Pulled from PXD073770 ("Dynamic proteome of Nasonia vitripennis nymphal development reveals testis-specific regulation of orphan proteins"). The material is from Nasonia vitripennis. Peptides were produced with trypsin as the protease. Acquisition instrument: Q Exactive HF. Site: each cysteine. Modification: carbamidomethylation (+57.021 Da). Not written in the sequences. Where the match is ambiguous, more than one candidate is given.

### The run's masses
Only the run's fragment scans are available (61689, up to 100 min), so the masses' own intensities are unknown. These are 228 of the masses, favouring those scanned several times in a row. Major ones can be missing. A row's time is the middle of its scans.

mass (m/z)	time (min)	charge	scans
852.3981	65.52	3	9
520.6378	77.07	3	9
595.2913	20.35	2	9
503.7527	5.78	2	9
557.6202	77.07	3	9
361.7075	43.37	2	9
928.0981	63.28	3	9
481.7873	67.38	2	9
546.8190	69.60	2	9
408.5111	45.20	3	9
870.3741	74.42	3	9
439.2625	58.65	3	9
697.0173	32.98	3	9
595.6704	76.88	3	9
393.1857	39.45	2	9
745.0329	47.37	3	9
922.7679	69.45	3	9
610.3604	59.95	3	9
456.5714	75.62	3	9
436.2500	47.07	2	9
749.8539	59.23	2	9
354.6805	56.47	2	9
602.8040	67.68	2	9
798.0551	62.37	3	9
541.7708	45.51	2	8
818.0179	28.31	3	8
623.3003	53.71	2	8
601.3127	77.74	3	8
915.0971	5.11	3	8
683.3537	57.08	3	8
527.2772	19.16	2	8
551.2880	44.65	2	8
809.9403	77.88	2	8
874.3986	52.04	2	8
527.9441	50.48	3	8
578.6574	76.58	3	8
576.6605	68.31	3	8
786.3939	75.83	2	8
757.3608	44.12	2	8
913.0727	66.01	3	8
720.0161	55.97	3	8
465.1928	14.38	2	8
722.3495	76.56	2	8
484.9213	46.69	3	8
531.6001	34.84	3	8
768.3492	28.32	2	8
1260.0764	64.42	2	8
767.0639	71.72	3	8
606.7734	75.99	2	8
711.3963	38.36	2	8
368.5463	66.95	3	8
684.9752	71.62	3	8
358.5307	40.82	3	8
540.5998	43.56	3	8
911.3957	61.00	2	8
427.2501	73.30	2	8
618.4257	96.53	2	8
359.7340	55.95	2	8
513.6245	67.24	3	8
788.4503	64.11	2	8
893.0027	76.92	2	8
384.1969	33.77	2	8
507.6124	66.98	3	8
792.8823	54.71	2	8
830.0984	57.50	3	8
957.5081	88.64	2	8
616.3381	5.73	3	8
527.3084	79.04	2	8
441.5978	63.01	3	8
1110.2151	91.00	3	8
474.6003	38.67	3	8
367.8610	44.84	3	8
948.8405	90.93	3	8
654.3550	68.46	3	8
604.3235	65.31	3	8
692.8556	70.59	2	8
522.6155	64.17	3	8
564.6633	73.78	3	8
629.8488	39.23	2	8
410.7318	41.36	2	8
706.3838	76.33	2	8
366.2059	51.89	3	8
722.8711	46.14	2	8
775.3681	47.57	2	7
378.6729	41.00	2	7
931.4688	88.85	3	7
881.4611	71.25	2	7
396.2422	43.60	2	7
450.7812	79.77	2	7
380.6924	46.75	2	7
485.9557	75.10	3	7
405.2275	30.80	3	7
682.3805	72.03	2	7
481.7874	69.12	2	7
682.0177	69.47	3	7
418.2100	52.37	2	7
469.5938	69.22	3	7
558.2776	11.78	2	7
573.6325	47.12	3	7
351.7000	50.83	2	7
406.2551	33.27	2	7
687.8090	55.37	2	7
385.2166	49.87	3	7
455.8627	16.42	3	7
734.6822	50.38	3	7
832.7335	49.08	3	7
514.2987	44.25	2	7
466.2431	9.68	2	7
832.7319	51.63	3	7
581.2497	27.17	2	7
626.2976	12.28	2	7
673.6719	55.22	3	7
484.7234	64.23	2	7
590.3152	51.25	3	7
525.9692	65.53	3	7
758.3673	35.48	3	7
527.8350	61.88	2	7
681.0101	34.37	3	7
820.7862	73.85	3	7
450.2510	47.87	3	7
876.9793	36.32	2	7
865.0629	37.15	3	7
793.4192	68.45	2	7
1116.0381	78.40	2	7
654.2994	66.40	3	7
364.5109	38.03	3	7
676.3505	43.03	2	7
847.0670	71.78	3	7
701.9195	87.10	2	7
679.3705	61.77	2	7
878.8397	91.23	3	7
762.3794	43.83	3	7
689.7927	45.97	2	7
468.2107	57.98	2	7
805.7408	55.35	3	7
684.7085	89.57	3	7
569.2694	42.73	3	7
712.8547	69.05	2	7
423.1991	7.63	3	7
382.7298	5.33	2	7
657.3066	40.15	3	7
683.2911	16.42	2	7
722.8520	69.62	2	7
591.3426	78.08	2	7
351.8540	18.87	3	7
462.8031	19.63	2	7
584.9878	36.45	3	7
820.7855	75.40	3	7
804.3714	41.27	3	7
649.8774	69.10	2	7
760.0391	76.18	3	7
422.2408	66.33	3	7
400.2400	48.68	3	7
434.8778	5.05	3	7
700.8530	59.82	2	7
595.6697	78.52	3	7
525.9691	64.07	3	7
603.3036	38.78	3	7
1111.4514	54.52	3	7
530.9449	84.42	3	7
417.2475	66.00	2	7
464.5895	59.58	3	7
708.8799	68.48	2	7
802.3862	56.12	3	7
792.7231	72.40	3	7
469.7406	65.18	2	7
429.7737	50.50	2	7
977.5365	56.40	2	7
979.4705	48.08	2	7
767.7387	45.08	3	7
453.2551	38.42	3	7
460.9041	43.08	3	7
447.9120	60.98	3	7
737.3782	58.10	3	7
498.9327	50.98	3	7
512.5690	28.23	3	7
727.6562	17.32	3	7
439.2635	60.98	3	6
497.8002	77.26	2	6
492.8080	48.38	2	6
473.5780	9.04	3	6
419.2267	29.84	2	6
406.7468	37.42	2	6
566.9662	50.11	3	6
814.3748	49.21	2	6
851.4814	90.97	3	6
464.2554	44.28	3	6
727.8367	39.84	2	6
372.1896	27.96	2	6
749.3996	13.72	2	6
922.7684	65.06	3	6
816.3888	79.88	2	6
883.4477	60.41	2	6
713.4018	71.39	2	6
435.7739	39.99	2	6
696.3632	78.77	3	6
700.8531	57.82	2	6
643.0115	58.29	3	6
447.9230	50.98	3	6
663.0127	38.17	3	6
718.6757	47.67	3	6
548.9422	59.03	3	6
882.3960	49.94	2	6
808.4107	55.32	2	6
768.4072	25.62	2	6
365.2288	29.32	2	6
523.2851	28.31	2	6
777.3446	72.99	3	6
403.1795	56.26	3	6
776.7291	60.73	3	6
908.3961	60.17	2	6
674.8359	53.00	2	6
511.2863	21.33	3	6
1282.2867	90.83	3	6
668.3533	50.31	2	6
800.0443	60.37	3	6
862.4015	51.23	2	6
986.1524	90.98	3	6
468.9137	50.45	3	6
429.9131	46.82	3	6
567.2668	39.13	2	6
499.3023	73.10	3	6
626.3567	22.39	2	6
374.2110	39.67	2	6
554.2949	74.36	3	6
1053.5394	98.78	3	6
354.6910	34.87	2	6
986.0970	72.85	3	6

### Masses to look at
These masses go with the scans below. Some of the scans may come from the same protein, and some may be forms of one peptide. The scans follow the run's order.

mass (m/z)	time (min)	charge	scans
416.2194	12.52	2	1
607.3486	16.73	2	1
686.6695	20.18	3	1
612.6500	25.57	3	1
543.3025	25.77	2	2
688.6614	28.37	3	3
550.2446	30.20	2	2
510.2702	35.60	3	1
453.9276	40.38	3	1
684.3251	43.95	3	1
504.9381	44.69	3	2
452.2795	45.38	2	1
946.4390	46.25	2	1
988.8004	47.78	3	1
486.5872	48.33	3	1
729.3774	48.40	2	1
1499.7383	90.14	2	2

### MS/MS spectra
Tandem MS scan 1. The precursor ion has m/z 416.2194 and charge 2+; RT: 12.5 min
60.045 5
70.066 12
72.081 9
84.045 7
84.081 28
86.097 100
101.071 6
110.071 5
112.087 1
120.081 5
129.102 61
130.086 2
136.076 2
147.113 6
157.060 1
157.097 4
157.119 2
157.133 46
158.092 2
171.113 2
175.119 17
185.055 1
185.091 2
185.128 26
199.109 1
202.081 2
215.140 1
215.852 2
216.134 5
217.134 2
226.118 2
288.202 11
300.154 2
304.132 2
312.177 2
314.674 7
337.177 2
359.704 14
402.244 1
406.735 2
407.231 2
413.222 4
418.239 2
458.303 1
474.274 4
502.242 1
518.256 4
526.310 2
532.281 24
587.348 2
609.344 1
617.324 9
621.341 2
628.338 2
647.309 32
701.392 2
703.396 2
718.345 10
Peak assignments: 60.045 (immonium S); 72.081 (immonium V); 86.097 (immonium L/I); 112.087 (immonium R-NH3); 157.133 (a2); 158.092 (y1-NH3); 175.119 (y1); 185.128 (b2); 202.081 (internal-SN); 300.154 (b3); 532.281 (y5); 647.309 (y6); 718.345 (y7)
Match: LADGSNVR, probability 90%
Protein: NSFL1 cofactor p47 (100116785, A0A7M7G2F7)

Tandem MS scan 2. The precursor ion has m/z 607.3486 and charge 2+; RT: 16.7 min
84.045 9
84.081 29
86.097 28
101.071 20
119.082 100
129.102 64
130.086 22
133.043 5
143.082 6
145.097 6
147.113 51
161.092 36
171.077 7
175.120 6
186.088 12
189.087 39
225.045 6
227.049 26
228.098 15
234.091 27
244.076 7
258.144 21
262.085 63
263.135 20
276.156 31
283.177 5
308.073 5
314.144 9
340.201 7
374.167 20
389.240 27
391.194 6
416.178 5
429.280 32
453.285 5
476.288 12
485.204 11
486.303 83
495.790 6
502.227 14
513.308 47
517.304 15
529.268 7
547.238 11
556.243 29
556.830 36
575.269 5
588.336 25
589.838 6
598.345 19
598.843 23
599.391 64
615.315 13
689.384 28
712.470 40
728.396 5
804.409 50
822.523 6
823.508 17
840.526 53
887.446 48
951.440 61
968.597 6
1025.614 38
Peak assignments: 84.045 (immonium Q-NH3); 84.081 (immonium K-NH3); 86.097 (immonium L/I); 101.071 (immonium Q); 129.102 (y1-H2O); 130.086 (y1-NH3); 147.113 (y1); 161.092 (a2); 171.077 (b2-H2O); 186.088 (internal-GQ); 189.087 (b2); 228.098 (b3-H2O); 283.177 (internal-PGK); 314.144 (internal-GQQ); 340.201 (internal-GPGK); 374.167 (b4); 429.280 (y4); 476.288 (y9-NH3²⁺); 485.204 (b5-NH3); 486.303 (y5); 502.227 (b5); 513.308 (y10²⁺); 556.830 (y11²⁺); 598.345 (p-H2O²⁺); 598.843 (p-NH3²⁺); 599.391 (y6); 615.315 (b6); 712.470 (y7); 728.396 (b7); 823.508 (y8-NH3); 840.526 (y8); 968.597 (y9); 1025.614 (y10)
Match: TSGQQILGPGKK, probability 99%
Protein: NSFL1 cofactor p47 (100116785, A0A7M7G2F7)
Another precursor seems to contribute: TCM[+15.9949]DTAQIEK (2+, m/z 606.77): 262.085 (b2); 276.156 (y2); 389.240 (y3); 588.336 (y5); 689.384 (y6); 804.409 (y7); 951.440 (y8)

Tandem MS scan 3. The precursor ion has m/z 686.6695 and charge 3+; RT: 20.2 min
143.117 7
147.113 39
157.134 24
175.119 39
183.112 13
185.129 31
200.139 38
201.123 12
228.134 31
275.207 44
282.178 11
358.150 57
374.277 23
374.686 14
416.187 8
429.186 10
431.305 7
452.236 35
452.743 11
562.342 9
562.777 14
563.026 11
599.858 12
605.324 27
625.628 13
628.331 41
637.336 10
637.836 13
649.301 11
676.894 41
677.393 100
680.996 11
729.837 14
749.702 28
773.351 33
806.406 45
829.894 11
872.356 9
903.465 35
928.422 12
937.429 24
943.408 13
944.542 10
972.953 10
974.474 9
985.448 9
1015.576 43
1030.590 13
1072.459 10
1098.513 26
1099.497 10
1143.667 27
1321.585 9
Peak assignments: 157.134 (a2); 175.119 (y1); 185.129 (b2); 431.305 (y3); 452.236 (y7²⁺); 562.342 (y4); 680.996 (p-NH3³⁺); 729.837 (y12²⁺); 773.351 (y13²⁺); 806.406 (y6); 829.894 (y14²⁺); 903.465 (y7); 928.422 (y16-H2O²⁺); 937.429 (y16²⁺); 972.953 (y17²⁺); 1321.585 (y11)
Match: LATNLSHDESSPEDMKKR, probability 99%
Protein: Methylthioribose-1-phosphate isomerase (100114382, A0A7M7G608)

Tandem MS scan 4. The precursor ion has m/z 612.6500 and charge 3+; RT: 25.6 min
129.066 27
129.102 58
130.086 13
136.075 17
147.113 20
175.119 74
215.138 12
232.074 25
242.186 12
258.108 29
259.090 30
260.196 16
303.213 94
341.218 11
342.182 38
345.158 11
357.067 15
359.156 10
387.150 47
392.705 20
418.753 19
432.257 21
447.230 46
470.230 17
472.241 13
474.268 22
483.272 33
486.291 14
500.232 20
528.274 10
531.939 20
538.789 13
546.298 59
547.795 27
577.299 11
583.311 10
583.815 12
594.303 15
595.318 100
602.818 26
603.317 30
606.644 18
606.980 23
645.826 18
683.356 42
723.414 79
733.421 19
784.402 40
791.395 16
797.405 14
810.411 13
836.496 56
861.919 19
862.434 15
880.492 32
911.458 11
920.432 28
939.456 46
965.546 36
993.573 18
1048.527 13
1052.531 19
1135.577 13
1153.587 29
Peak assignments: 175.119 (y1); 215.138 (a2); 342.182 (y6²⁺); 392.705 (y7²⁺); 447.230 (y4); 470.230 (b8²⁺); 528.274 (b4); 531.939 (y14³⁺); 546.298 (y5); 577.299 (b10²⁺); 606.644 (p-H2O³⁺); 606.980 (p-NH3³⁺); 645.826 (b11²⁺); 683.356 (y6); 784.402 (y7); 797.405 (y14²⁺); 810.411 (b7); 861.919 (y15²⁺); 911.458 (a8); 939.456 (b8); 1052.531 (b9); 1135.577 (b10-H2O); 1153.587 (b10)
Match: IEERPANELTHVNGTR, probability 99%
Protein: Methylthioribose-1-phosphate isomerase (100114382, A0A7M7G608)
Another precursor seems to contribute: ACIFAATGASKK (2+, m/z 612.82): 147.113 (y1); 232.074 (b2); 345.158 (b3); 733.421 (y8); 880.492 (y9); 993.573 (y10)

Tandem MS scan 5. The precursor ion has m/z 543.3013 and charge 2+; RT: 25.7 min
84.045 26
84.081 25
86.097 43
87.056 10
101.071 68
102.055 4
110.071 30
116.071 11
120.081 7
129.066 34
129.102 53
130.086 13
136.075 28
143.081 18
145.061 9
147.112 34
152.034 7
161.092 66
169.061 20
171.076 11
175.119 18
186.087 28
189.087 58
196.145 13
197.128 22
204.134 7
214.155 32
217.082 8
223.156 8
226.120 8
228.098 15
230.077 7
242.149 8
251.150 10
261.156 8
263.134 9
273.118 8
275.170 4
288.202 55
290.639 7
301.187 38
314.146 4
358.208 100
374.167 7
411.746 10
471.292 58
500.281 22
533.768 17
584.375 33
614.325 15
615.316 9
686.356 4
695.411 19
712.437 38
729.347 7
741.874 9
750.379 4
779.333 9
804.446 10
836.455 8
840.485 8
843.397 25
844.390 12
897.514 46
Against scan 2, this peptide measures about 128.09 Da lighter. The peaks in common include that scan's b2, b4 and y1. Shifted by that mass: that scan's y4 to 301.187 (y3 here), y5 to 358.208 (y4 here), y6 to 471.292 (y5 here), y7 to 584.375 (y6 here), y8 to 712.437 (y7 here).
Peak assignments: 84.045 (immonium Q-NH3); 84.081 (immonium K-NH3); 86.097 (immonium L/I); 101.071 (immonium Q); 129.102 (y1-H2O); 130.086 (y1-NH3); 145.061 (internal-SG); 147.112 (y1); 161.092 (a2); 171.076 (b2-H2O); 186.087 (internal-GQ); 189.087 (b2); 204.134 (y2); 214.155 (internal-QI-CO); 228.098 (b3-H2O); 242.149 (internal-QI); 273.118 (internal-SGQ); 301.187 (y3); 314.146 (internal-GQQ); 358.208 (y4); 374.167 (b4); 471.292 (y5); 584.375 (y6); 695.411 (y7-NH3); 712.437 (y7); 840.485 (y8); 897.514 (y9)
Match: TSGQQILGPGK, probability 99%
Protein: NSFL1 cofactor p47 (100116785, A0A7M7G2F7)

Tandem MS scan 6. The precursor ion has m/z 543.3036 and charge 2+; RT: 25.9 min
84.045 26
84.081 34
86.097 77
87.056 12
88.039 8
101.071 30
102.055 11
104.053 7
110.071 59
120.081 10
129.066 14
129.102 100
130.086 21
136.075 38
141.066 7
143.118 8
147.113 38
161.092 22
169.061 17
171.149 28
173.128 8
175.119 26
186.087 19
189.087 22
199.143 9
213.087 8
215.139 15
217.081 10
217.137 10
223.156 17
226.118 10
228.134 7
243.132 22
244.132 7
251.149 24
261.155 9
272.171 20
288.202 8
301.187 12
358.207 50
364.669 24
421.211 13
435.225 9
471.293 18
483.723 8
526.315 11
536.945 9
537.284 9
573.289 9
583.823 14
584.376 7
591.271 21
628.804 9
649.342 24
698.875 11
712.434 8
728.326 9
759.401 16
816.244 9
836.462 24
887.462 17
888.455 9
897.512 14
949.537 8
The same precursor as scan 5 and at about the same time. Shared peaks include that scan's b2, y1, y3, y4, y5, y6, y7 and y9.
Peak assignments: 84.045 (immonium Q-NH3); 84.081 (immonium K-NH3); 86.097 (immonium L/I); 101.071 (immonium Q); 129.102 (y1-H2O); 130.086 (y1-NH3); 147.113 (y1); 161.092 (a2); 189.087 (b2); 301.187 (y3); 358.207 (y4); 471.293 (y5); 584.376 (y6); 712.434 (y7); 897.512 (y9)
Match: TSGQQILGPGK, probability 99%
Protein: NSFL1 cofactor p47 (100116785, A0A7M7G2F7)

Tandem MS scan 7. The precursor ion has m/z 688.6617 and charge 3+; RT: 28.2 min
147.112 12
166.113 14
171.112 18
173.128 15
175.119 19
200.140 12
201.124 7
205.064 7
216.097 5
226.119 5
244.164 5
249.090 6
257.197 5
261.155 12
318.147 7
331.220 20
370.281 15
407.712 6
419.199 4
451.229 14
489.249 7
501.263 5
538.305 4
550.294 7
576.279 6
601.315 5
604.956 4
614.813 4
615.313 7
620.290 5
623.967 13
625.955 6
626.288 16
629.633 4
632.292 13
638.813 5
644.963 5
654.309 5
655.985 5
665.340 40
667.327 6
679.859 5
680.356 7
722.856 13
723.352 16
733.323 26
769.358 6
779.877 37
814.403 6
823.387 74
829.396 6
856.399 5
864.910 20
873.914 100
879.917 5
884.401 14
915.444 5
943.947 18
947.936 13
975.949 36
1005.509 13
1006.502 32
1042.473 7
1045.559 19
Peak assignments: 166.113 (y2²⁺); 171.112 (b2); 175.119 (y1); 205.064 (internal-GM[+15.9949]); 249.090 (internal-M[+15.9949]T); 318.147 (b3); 331.220 (y2); 407.712 (y7²⁺); 419.199 (b4); 451.229 (y8²⁺); 550.294 (y10²⁺); 614.813 (y11²⁺); 665.340 (y12²⁺); 667.327 (p-CH4SO³⁺); 722.856 (y13²⁺); 723.352 (y13²⁺+i); 779.877 (y14²⁺); 823.387 (y15²⁺); 864.910 (y16-H2O²⁺); 873.914 (y16²⁺); 943.947 (y18-CH4SO²⁺); 975.949 (y18²⁺)
Match: LGM[+15.9949]TSNDTEVVSPSPSDRR, probability 99%
Protein: NSFL1 cofactor p47 (100116785, A0A7M7G2F7)

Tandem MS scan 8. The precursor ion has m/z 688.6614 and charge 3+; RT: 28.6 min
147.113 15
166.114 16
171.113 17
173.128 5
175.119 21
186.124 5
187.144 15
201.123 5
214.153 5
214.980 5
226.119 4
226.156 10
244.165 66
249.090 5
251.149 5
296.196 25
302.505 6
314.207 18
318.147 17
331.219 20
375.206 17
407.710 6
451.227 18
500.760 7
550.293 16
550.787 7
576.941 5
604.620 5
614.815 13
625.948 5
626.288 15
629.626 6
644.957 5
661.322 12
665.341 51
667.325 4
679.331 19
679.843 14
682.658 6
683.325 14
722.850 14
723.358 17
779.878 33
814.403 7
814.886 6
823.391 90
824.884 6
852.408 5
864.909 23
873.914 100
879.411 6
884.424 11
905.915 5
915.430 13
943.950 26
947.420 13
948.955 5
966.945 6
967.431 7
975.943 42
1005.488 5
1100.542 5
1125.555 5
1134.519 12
Same precursor as scan 7 and at about the same time. The peaks in common include that scan's y10²⁺, y11²⁺, y12²⁺, y13²⁺, y14²⁺, y15²⁺, y16²⁺ and y18²⁺.
Peak assignments: 166.114 (y2²⁺); 171.113 (b2); 175.119 (y1); 249.090 (internal-M[+15.9949]T); 318.147 (b3); 331.219 (y2); 407.710 (y7²⁺); 451.227 (y8²⁺); 500.760 (y9²⁺); 550.293 (y10²⁺); 614.815 (y11²⁺); 665.341 (y12²⁺); 667.325 (p-CH4SO³⁺); 682.658 (p-H2O³⁺); 722.850 (y13²⁺); 723.358 (y13²⁺+i); 779.878 (y14²⁺); 814.886 (y15-NH3²⁺); 823.391 (y15²⁺); 864.909 (y16-H2O²⁺); 873.914 (y16²⁺); 884.424 (y8-NH3); 915.430 (y17-CH4SO²⁺); 947.420 (y17²⁺); 966.945 (y18-H2O²⁺); 967.431 (y18-NH3²⁺); 975.943 (y18²⁺)
Match: LGM[+15.9949]TSNDTEVVSPSPSDRR, probability 99%
Protein: NSFL1 cofactor p47 (100116785, A0A7M7G2F7)

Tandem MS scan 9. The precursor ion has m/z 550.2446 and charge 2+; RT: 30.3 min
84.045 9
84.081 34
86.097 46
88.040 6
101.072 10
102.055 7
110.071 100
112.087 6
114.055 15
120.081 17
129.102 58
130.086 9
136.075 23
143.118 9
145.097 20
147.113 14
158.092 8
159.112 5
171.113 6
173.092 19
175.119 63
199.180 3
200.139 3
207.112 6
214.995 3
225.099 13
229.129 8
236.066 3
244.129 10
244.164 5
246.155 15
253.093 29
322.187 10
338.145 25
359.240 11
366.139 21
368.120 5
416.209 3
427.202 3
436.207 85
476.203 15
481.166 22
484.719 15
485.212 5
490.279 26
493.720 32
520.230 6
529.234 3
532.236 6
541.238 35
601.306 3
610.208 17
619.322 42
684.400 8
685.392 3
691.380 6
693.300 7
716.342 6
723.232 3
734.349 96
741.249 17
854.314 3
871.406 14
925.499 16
Peak assignments: 84.045 (immonium E-H2O); 86.097 (immonium L/I); 88.040 (immonium D); 102.055 (immonium E); 110.071 (immonium H); 112.087 (immonium R-NH3); 114.055 (b1); 158.092 (y1-NH3); 175.119 (y1); 225.099 (internal-DH-CO); 229.129 (y2-NH3); 246.155 (y2); 253.093 (internal-DH); 338.145 (a3); 359.240 (y3); 366.139 (b3); 368.120 (internal-DHD); 427.202 (y7-H2O²⁺); 436.207 (y7²⁺); 481.166 (b4); 484.719 (y8-H2O²⁺); 485.212 (y8-NH3²⁺); 490.279 (y4); 493.720 (y8²⁺); 541.238 (p-H2O²⁺); 601.306 (y5-H2O); 610.208 (b5); 619.322 (y5); 716.342 (y6-H2O); 723.232 (b6-H2O); 734.349 (y6); 741.249 (b6); 871.406 (y7)
Match: [+42.0106]-ADHDEMIAR, probability 99%
Protein: NSFL1 cofactor p47 (100116785, A0A7M7G2F7)

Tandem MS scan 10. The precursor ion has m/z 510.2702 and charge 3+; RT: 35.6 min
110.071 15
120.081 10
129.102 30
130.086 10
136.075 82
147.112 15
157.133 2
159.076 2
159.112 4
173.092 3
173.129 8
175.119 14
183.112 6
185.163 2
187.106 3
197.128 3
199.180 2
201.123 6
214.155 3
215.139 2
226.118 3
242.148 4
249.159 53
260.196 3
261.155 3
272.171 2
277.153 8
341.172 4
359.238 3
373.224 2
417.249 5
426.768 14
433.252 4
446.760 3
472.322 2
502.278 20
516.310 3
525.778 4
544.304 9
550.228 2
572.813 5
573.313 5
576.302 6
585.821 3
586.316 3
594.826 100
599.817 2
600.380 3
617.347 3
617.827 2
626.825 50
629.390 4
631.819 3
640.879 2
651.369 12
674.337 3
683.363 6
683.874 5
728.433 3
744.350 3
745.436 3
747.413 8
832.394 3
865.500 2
Peak assignments: 136.075 (immonium Y); 175.119 (y1); 249.159 (a2); 277.153 (b2); 359.238 (y3); 525.778 (y8²⁺); 544.304 (y9-CH4SO²⁺); 576.302 (y9²⁺); 594.826 (y10-CH4SO²⁺); 617.827 (y10-H2O²⁺); 626.825 (y10²⁺); 651.369 (y11-CH4SO²⁺); 683.363 (y11²⁺); 747.413 (y6)
Match: YITTM[+15.9949]RPQYALR, probability 99%
Protein: NSFL1 cofactor p47 (100116785, A0A7M7G2F7)

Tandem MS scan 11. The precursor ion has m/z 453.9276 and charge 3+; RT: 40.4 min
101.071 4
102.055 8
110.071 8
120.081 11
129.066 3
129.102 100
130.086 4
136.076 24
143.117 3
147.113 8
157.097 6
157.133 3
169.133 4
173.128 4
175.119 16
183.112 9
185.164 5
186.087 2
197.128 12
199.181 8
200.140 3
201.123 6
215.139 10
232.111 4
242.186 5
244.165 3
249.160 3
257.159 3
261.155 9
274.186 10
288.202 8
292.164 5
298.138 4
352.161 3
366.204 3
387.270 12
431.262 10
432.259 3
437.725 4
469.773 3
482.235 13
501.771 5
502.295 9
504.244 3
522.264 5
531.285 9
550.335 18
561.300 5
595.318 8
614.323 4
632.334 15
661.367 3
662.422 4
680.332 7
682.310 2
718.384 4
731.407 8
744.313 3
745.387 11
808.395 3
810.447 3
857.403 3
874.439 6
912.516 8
Peak assignments: 102.055 (immonium E); 129.102 (a2); 136.076 (immonium Y); 157.097 (b2); 261.155 (y2); 292.164 (a3); 298.138 (internal-PAE); 431.262 (y4); 502.295 (y5); 745.387 (b7); 912.516 (y9)
Match: GVYKPAELAGLKN, probability 98%
Protein: Methylthioribose-1-phosphate isomerase (100114382, A0A7M7G608)

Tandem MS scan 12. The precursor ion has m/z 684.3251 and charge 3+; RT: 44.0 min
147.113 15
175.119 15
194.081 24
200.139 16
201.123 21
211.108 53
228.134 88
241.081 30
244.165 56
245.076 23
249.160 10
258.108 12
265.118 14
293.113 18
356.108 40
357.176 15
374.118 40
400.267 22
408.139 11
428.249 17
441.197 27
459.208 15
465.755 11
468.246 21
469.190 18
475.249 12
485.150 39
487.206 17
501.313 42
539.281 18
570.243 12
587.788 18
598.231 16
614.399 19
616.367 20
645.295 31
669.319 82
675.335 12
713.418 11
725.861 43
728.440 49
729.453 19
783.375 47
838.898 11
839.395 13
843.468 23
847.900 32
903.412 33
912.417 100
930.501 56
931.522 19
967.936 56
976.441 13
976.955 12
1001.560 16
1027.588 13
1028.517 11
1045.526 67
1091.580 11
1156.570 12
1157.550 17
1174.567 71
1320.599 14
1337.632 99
Peak assignments: 147.113 (y1); 200.139 (a2); 211.108 (b2-NH3); 228.134 (b2); 244.165 (y2); 245.076 (internal-ED); 258.108 (internal-QE); 265.118 (internal-YE-CO); 293.113 (internal-YE); 356.108 (internal-EED-H2O); 357.176 (b3); 374.118 (internal-EED); 400.267 (y3); 408.139 (internal-YED); 465.755 (y8²⁺); 469.190 (b4-NH3); 487.206 (internal-EEDI); 501.313 (y4); 587.788 (y10²⁺); 614.399 (y5); 669.319 (y11²⁺); 725.861 (y12²⁺); 728.440 (y6); 783.375 (y13²⁺); 838.898 (y14-H2O²⁺); 839.395 (y14-H2O²⁺+i); 843.468 (y7); 847.900 (y14²⁺); 903.412 (y15-H2O²⁺); 912.417 (y15²⁺); 930.501 (y8); 967.936 (y16-NH3²⁺); 976.441 (y16²⁺); 1045.526 (y9); 1157.550 (y10-NH3); 1174.567 (y10); 1320.599 (y11-NH3); 1337.632 (y11)
Match: VQEEDIYEDSDNLTRPK, probability 99%
Protein: NSFL1 cofactor p47 (100116785, A0A7M7G2F7)

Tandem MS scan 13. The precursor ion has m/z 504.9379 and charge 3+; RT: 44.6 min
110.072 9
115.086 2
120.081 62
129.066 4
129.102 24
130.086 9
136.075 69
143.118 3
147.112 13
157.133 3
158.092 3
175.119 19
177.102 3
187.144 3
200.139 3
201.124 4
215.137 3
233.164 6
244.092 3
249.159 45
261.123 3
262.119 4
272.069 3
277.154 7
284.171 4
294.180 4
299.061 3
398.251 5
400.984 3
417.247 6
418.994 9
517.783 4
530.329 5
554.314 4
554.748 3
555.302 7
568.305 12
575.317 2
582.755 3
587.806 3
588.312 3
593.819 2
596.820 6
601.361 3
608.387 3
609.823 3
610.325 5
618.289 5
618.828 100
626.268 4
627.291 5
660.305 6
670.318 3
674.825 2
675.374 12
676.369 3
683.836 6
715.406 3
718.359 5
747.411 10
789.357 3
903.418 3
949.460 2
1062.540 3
Compared with scan 10, this peptide measures about 16.00 Da lighter. Shared peaks include that scan's b2, y1 and y6. Shifted by that mass, divided by the ion's charge: that scan's y8²⁺ to 517.783, y9²⁺ to 568.305, y10²⁺ to 618.828, y11²⁺ to 675.374.
Peak assignments: 136.075 (immonium Y); 158.092 (y1-NH3); 175.119 (y1); 187.144 (internal-IT-CO); 215.137 (internal-IT); 249.159 (a2); 277.154 (b2); 517.783 (y8²⁺); 568.305 (y9²⁺); 609.823 (y10-H2O²⁺); 618.828 (y10²⁺); 675.374 (y11²⁺); 747.411 (y6)
Match: YITTMRPQYALR, probability 99%
Protein: NSFL1 cofactor p47 (100116785, A0A7M7G2F7)
Another precursor seems to contribute: QRIPITSNAIIER (3+, m/z 504.30): 398.251 (b3); 417.247 (y3); 530.329 (y4); 608.387 (b5); 715.406 (y6)

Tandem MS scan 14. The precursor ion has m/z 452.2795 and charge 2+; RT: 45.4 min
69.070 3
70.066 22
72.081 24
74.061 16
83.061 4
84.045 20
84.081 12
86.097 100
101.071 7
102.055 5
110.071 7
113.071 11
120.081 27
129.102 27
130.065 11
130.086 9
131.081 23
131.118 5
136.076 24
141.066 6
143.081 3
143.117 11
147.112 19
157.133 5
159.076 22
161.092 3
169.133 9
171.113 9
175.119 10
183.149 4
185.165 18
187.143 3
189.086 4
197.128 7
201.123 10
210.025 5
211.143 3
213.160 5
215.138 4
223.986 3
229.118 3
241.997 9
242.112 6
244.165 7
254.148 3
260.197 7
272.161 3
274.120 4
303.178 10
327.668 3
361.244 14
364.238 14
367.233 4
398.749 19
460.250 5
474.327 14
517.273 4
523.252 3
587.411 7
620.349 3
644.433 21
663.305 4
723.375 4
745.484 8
Peak assignments: 74.061 (immonium T); 84.081 (immonium K-NH3); 86.097 (immonium L/I); 129.102 (y1-H2O); 130.086 (y1-NH3); 131.081 (a2); 141.066 (b2-H2O); 147.112 (y1); 159.076 (b2); 242.112 (b3-H2O); 254.148 (internal-TGL-H2O); 260.197 (y2); 272.161 (internal-TGL); 361.244 (y3); 364.238 (y7-H2O²⁺); 474.327 (y4); 587.411 (y5); 644.433 (y6); 745.484 (y7)
Match: ASTGLITLK, probability 99%
Protein: NSFL1 cofactor p47 (100116785, A0A7M7G2F7)

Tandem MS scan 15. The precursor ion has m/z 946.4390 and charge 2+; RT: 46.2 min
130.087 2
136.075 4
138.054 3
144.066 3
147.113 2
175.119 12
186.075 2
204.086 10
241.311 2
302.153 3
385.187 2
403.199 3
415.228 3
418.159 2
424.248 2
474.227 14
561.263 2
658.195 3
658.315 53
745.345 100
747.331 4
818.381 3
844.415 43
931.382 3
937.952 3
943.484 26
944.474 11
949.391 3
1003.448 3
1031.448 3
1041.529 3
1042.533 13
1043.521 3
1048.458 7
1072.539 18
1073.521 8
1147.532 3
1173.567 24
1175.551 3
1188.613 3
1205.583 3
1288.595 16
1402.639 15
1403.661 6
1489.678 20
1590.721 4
Peak assignments: 175.119 (y1); 302.153 (b3); 385.187 (b4-H2O); 403.199 (b4); 418.159 (internal-TSND); 474.227 (y4); 561.263 (y5); 658.315 (y6); 745.345 (y7); 844.415 (y8); 931.382 (b9-H2O); 943.484 (y9); 949.391 (b9); 1048.458 (b10); 1072.539 (y10); 1147.532 (b11); 1173.567 (y11); 1288.595 (y12); 1402.639 (y13); 1489.678 (y14); 1590.721 (y15)
Match: LGMTSNDTEVVSPSPSDR, probability 99%
Protein: NSFL1 cofactor p47 (100116785, A0A7M7G2F7)

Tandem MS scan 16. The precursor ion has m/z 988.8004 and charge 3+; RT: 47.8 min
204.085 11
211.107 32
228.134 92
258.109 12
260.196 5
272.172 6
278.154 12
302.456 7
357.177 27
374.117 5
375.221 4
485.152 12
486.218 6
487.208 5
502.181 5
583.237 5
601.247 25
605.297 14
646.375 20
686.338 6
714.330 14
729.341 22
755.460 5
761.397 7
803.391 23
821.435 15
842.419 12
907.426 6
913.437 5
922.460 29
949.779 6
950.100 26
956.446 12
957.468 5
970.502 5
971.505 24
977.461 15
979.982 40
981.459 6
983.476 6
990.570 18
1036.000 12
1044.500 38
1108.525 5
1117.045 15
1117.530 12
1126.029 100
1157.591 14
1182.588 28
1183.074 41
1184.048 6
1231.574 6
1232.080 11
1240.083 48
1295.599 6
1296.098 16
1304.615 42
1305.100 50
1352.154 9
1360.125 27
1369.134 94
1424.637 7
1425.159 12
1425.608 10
Against scan 12, the neutral mass is about 913.43 Da heavier. Shared peaks include scan 12's b2 and b3. Shifted by that mass, divided by the ion's charge: scan 12's y2 to 1157.591 (y10 here), y8²⁺ to 922.460 (y16²⁺ here), y10²⁺ to 1044.500 (y18²⁺ here), y11²⁺ to 1126.029 (y19²⁺ here), y12²⁺ to 1182.588 (y20²⁺ here).
Peak assignments: 211.107 (b2-NH3); 228.134 (b2); 258.109 (internal-QE); 278.154 (y2); 357.177 (b3); 374.117 (internal-EED); 486.218 (b4); 502.181 (internal-QEED); 583.237 (b5-H2O); 601.247 (b5); 605.297 (y5); 686.338 (a6); 714.330 (b6); 803.391 (y7); 821.435 (y14²⁺); 922.460 (y16²⁺); 979.982 (y17²⁺); 1036.000 (y18-NH3²⁺); 1044.500 (y18²⁺); 1117.045 (y19-H2O²⁺); 1117.530 (y19-NH3²⁺); 1126.029 (y19²⁺); 1157.591 (y10); 1182.588 (y20²⁺); 1231.574 (y21-NH3²⁺); 1232.080 (y21-NH3²⁺+i); 1240.083 (y21²⁺); 1295.599 (y22-H2O²⁺); 1296.098 (y22-NH3²⁺); 1304.615 (y22²⁺); 1360.125 (y23-H2O²⁺); 1369.134 (y23²⁺); 1424.637 (y24-NH3²⁺)
Match: VQEEDIYEDSDNLTRPKEPTPTEMK, probability 99%
Protein: NSFL1 cofactor p47 (100116785, A0A7M7G2F7)

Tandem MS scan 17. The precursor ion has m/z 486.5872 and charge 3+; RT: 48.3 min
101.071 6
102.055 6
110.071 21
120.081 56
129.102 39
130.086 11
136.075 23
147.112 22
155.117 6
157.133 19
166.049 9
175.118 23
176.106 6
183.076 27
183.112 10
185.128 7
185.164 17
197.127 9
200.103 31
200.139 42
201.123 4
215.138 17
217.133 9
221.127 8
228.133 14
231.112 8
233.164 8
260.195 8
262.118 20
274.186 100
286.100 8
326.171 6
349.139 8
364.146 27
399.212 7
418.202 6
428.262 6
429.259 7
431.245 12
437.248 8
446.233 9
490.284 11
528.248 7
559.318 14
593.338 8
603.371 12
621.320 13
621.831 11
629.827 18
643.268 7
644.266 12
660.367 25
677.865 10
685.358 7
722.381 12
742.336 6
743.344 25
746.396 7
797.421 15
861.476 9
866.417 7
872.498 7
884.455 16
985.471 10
Peak assignments: 101.071 (immonium Q); 110.071 (immonium H); 120.081 (immonium F); 175.118 (y1); 183.076 (b2-NH3); 200.103 (b2); 274.186 (y2); 399.212 (y7²⁺); 446.233 (y4); 559.318 (y5); 621.320 (y11-NH3²⁺); 629.827 (y11²⁺); 660.367 (y6); 797.421 (y7); 884.455 (y8)
Match: AQFNLSHTIGDVR, probability 99%
Protein: NSFL1 cofactor p47 (100116785, A0A7M7G2F7)

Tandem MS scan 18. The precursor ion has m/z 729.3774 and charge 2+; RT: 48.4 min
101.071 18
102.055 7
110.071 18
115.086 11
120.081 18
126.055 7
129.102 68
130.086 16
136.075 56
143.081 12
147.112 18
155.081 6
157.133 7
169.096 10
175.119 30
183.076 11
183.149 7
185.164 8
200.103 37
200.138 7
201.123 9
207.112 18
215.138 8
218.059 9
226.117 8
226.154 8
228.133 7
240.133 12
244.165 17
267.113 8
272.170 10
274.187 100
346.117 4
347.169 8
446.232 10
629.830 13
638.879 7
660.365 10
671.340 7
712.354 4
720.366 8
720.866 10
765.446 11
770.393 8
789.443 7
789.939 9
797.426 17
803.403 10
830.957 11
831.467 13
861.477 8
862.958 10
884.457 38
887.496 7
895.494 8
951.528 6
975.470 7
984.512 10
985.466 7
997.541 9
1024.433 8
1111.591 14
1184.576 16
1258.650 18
The same neutral mass as scan 17, in a different charge state and at about the same time. Recurring here: that scan's b2, y1, y2, y4, y6, y7, y8 and y11²⁺.
Peak assignments: 101.071 (immonium Q); 110.071 (immonium H); 120.081 (immonium F); 175.119 (y1); 183.076 (b2-NH3); 200.103 (b2); 200.138 (internal-NL-CO); 201.123 (internal-LS); 215.138 (internal-TI); 228.133 (internal-NL); 274.187 (y2); 347.169 (b3); 446.232 (y4); 629.830 (y11²⁺); 660.365 (y6); 720.366 (p-H2O²⁺); 720.866 (p-NH3²⁺); 797.426 (y7); 884.457 (y8); 997.541 (y9); 1111.591 (y10); 1184.576 (b11); 1258.650 (y11)
Match: AQFNLSHTIGDVR, probability 99%
Protein: NSFL1 cofactor p47 (100116785, A0A7M7G2F7)

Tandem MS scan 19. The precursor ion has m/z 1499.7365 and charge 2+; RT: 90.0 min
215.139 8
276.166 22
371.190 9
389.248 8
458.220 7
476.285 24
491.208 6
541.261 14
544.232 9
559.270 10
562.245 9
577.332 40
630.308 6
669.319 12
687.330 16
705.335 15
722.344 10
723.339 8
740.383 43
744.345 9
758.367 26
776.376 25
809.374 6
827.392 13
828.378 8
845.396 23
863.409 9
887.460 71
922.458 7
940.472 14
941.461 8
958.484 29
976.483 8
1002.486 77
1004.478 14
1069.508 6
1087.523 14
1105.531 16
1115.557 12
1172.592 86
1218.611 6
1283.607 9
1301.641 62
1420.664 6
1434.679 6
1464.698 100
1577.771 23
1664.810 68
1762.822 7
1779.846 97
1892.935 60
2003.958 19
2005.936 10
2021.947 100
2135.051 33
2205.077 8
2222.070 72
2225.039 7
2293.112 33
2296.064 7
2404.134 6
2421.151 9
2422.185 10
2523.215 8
Peak assignments: no ion series assigned
Match: unidentified
Several fragments fit a peptide of similar m/z: TLSSSTQASIEIDSLYEGIDFYTSITR (2+, m/z 1499.23): 215.139 (b2); 276.166 (y2); 389.248 (y3); 476.285 (y4); 577.332 (y5); 776.376 (b8); 863.409 (b9); 887.460 (y7); 1002.486 (y8); 1105.531 (b11); 1172.592 (y10); 1301.641 (y11); 1464.698 (y12); 1664.810 (y14); 1779.846 (y15); 1892.935 (y16); 2135.051 (y18); 2293.112 (y20)

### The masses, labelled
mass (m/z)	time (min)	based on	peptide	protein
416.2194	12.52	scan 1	LADGSNVR	NSFL1 cofactor p47 (A0A7M7G2F7)
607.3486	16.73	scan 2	TSGQQILGPGKK	NSFL1 cofactor p47 (A0A7M7G2F7)
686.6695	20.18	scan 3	LATNLSHDESSPEDMKKR	Methylthioribose-1-phosphate isomerase (A0A7M7G608)
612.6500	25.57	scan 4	IEERPANELTHVNGTR	Methylthioribose-1-phosphate isomerase (A0A7M7G608)
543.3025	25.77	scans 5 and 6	TSGQQILGPGK	NSFL1 cofactor p47 (A0A7M7G2F7)
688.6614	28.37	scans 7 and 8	LGM[+15.9949]TSNDTEVVSPSPSDRR	NSFL1 cofactor p47 (A0A7M7G2F7)
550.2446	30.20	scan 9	[+42.0106]-ADHDEMIAR	NSFL1 cofactor p47 (A0A7M7G2F7)
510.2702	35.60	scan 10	YITTM[+15.9949]RPQYALR	NSFL1 cofactor p47 (A0A7M7G2F7)
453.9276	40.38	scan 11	GVYKPAELAGLKN	Methylthioribose-1-phosphate isomerase (A0A7M7G608)
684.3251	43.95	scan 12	VQEEDIYEDSDNLTRPK	NSFL1 cofactor p47 (A0A7M7G2F7)
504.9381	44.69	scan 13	YITTMRPQYALR	NSFL1 cofactor p47 (A0A7M7G2F7)
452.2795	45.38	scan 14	ASTGLITLK	NSFL1 cofactor p47 (A0A7M7G2F7)
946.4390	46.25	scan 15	LGMTSNDTEVVSPSPSDR	NSFL1 cofactor p47 (A0A7M7G2F7)
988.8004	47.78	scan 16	VQEEDIYEDSDNLTRPKEPTPTEMK	NSFL1 cofactor p47 (A0A7M7G2F7)
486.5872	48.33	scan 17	AQFNLSHTIGDVR	NSFL1 cofactor p47 (A0A7M7G2F7)
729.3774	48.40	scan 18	AQFNLSHTIGDVR	NSFL1 cofactor p47 (A0A7M7G2F7)
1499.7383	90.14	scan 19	no label	-

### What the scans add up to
- Scans 1, 2, 5, 6, 7, 8, 9, 10, 12, 13, 14, 15, 16, 17 and 18: 11 peptides of NSFL1 cofactor p47 (100116785, A0A7M7G2F7). These scans cover residues 2-10, 59-83, 123-134, 172-199, 319-339 and 341-352 of its 387 residues.
- Scans 3, 4 and 11: 3 peptides of Methylthioribose-1-phosphate isomerase (100114382, A0A7M7G608). These scans cover residues 105-122, 294-309 and 338-350 of its 350 residues.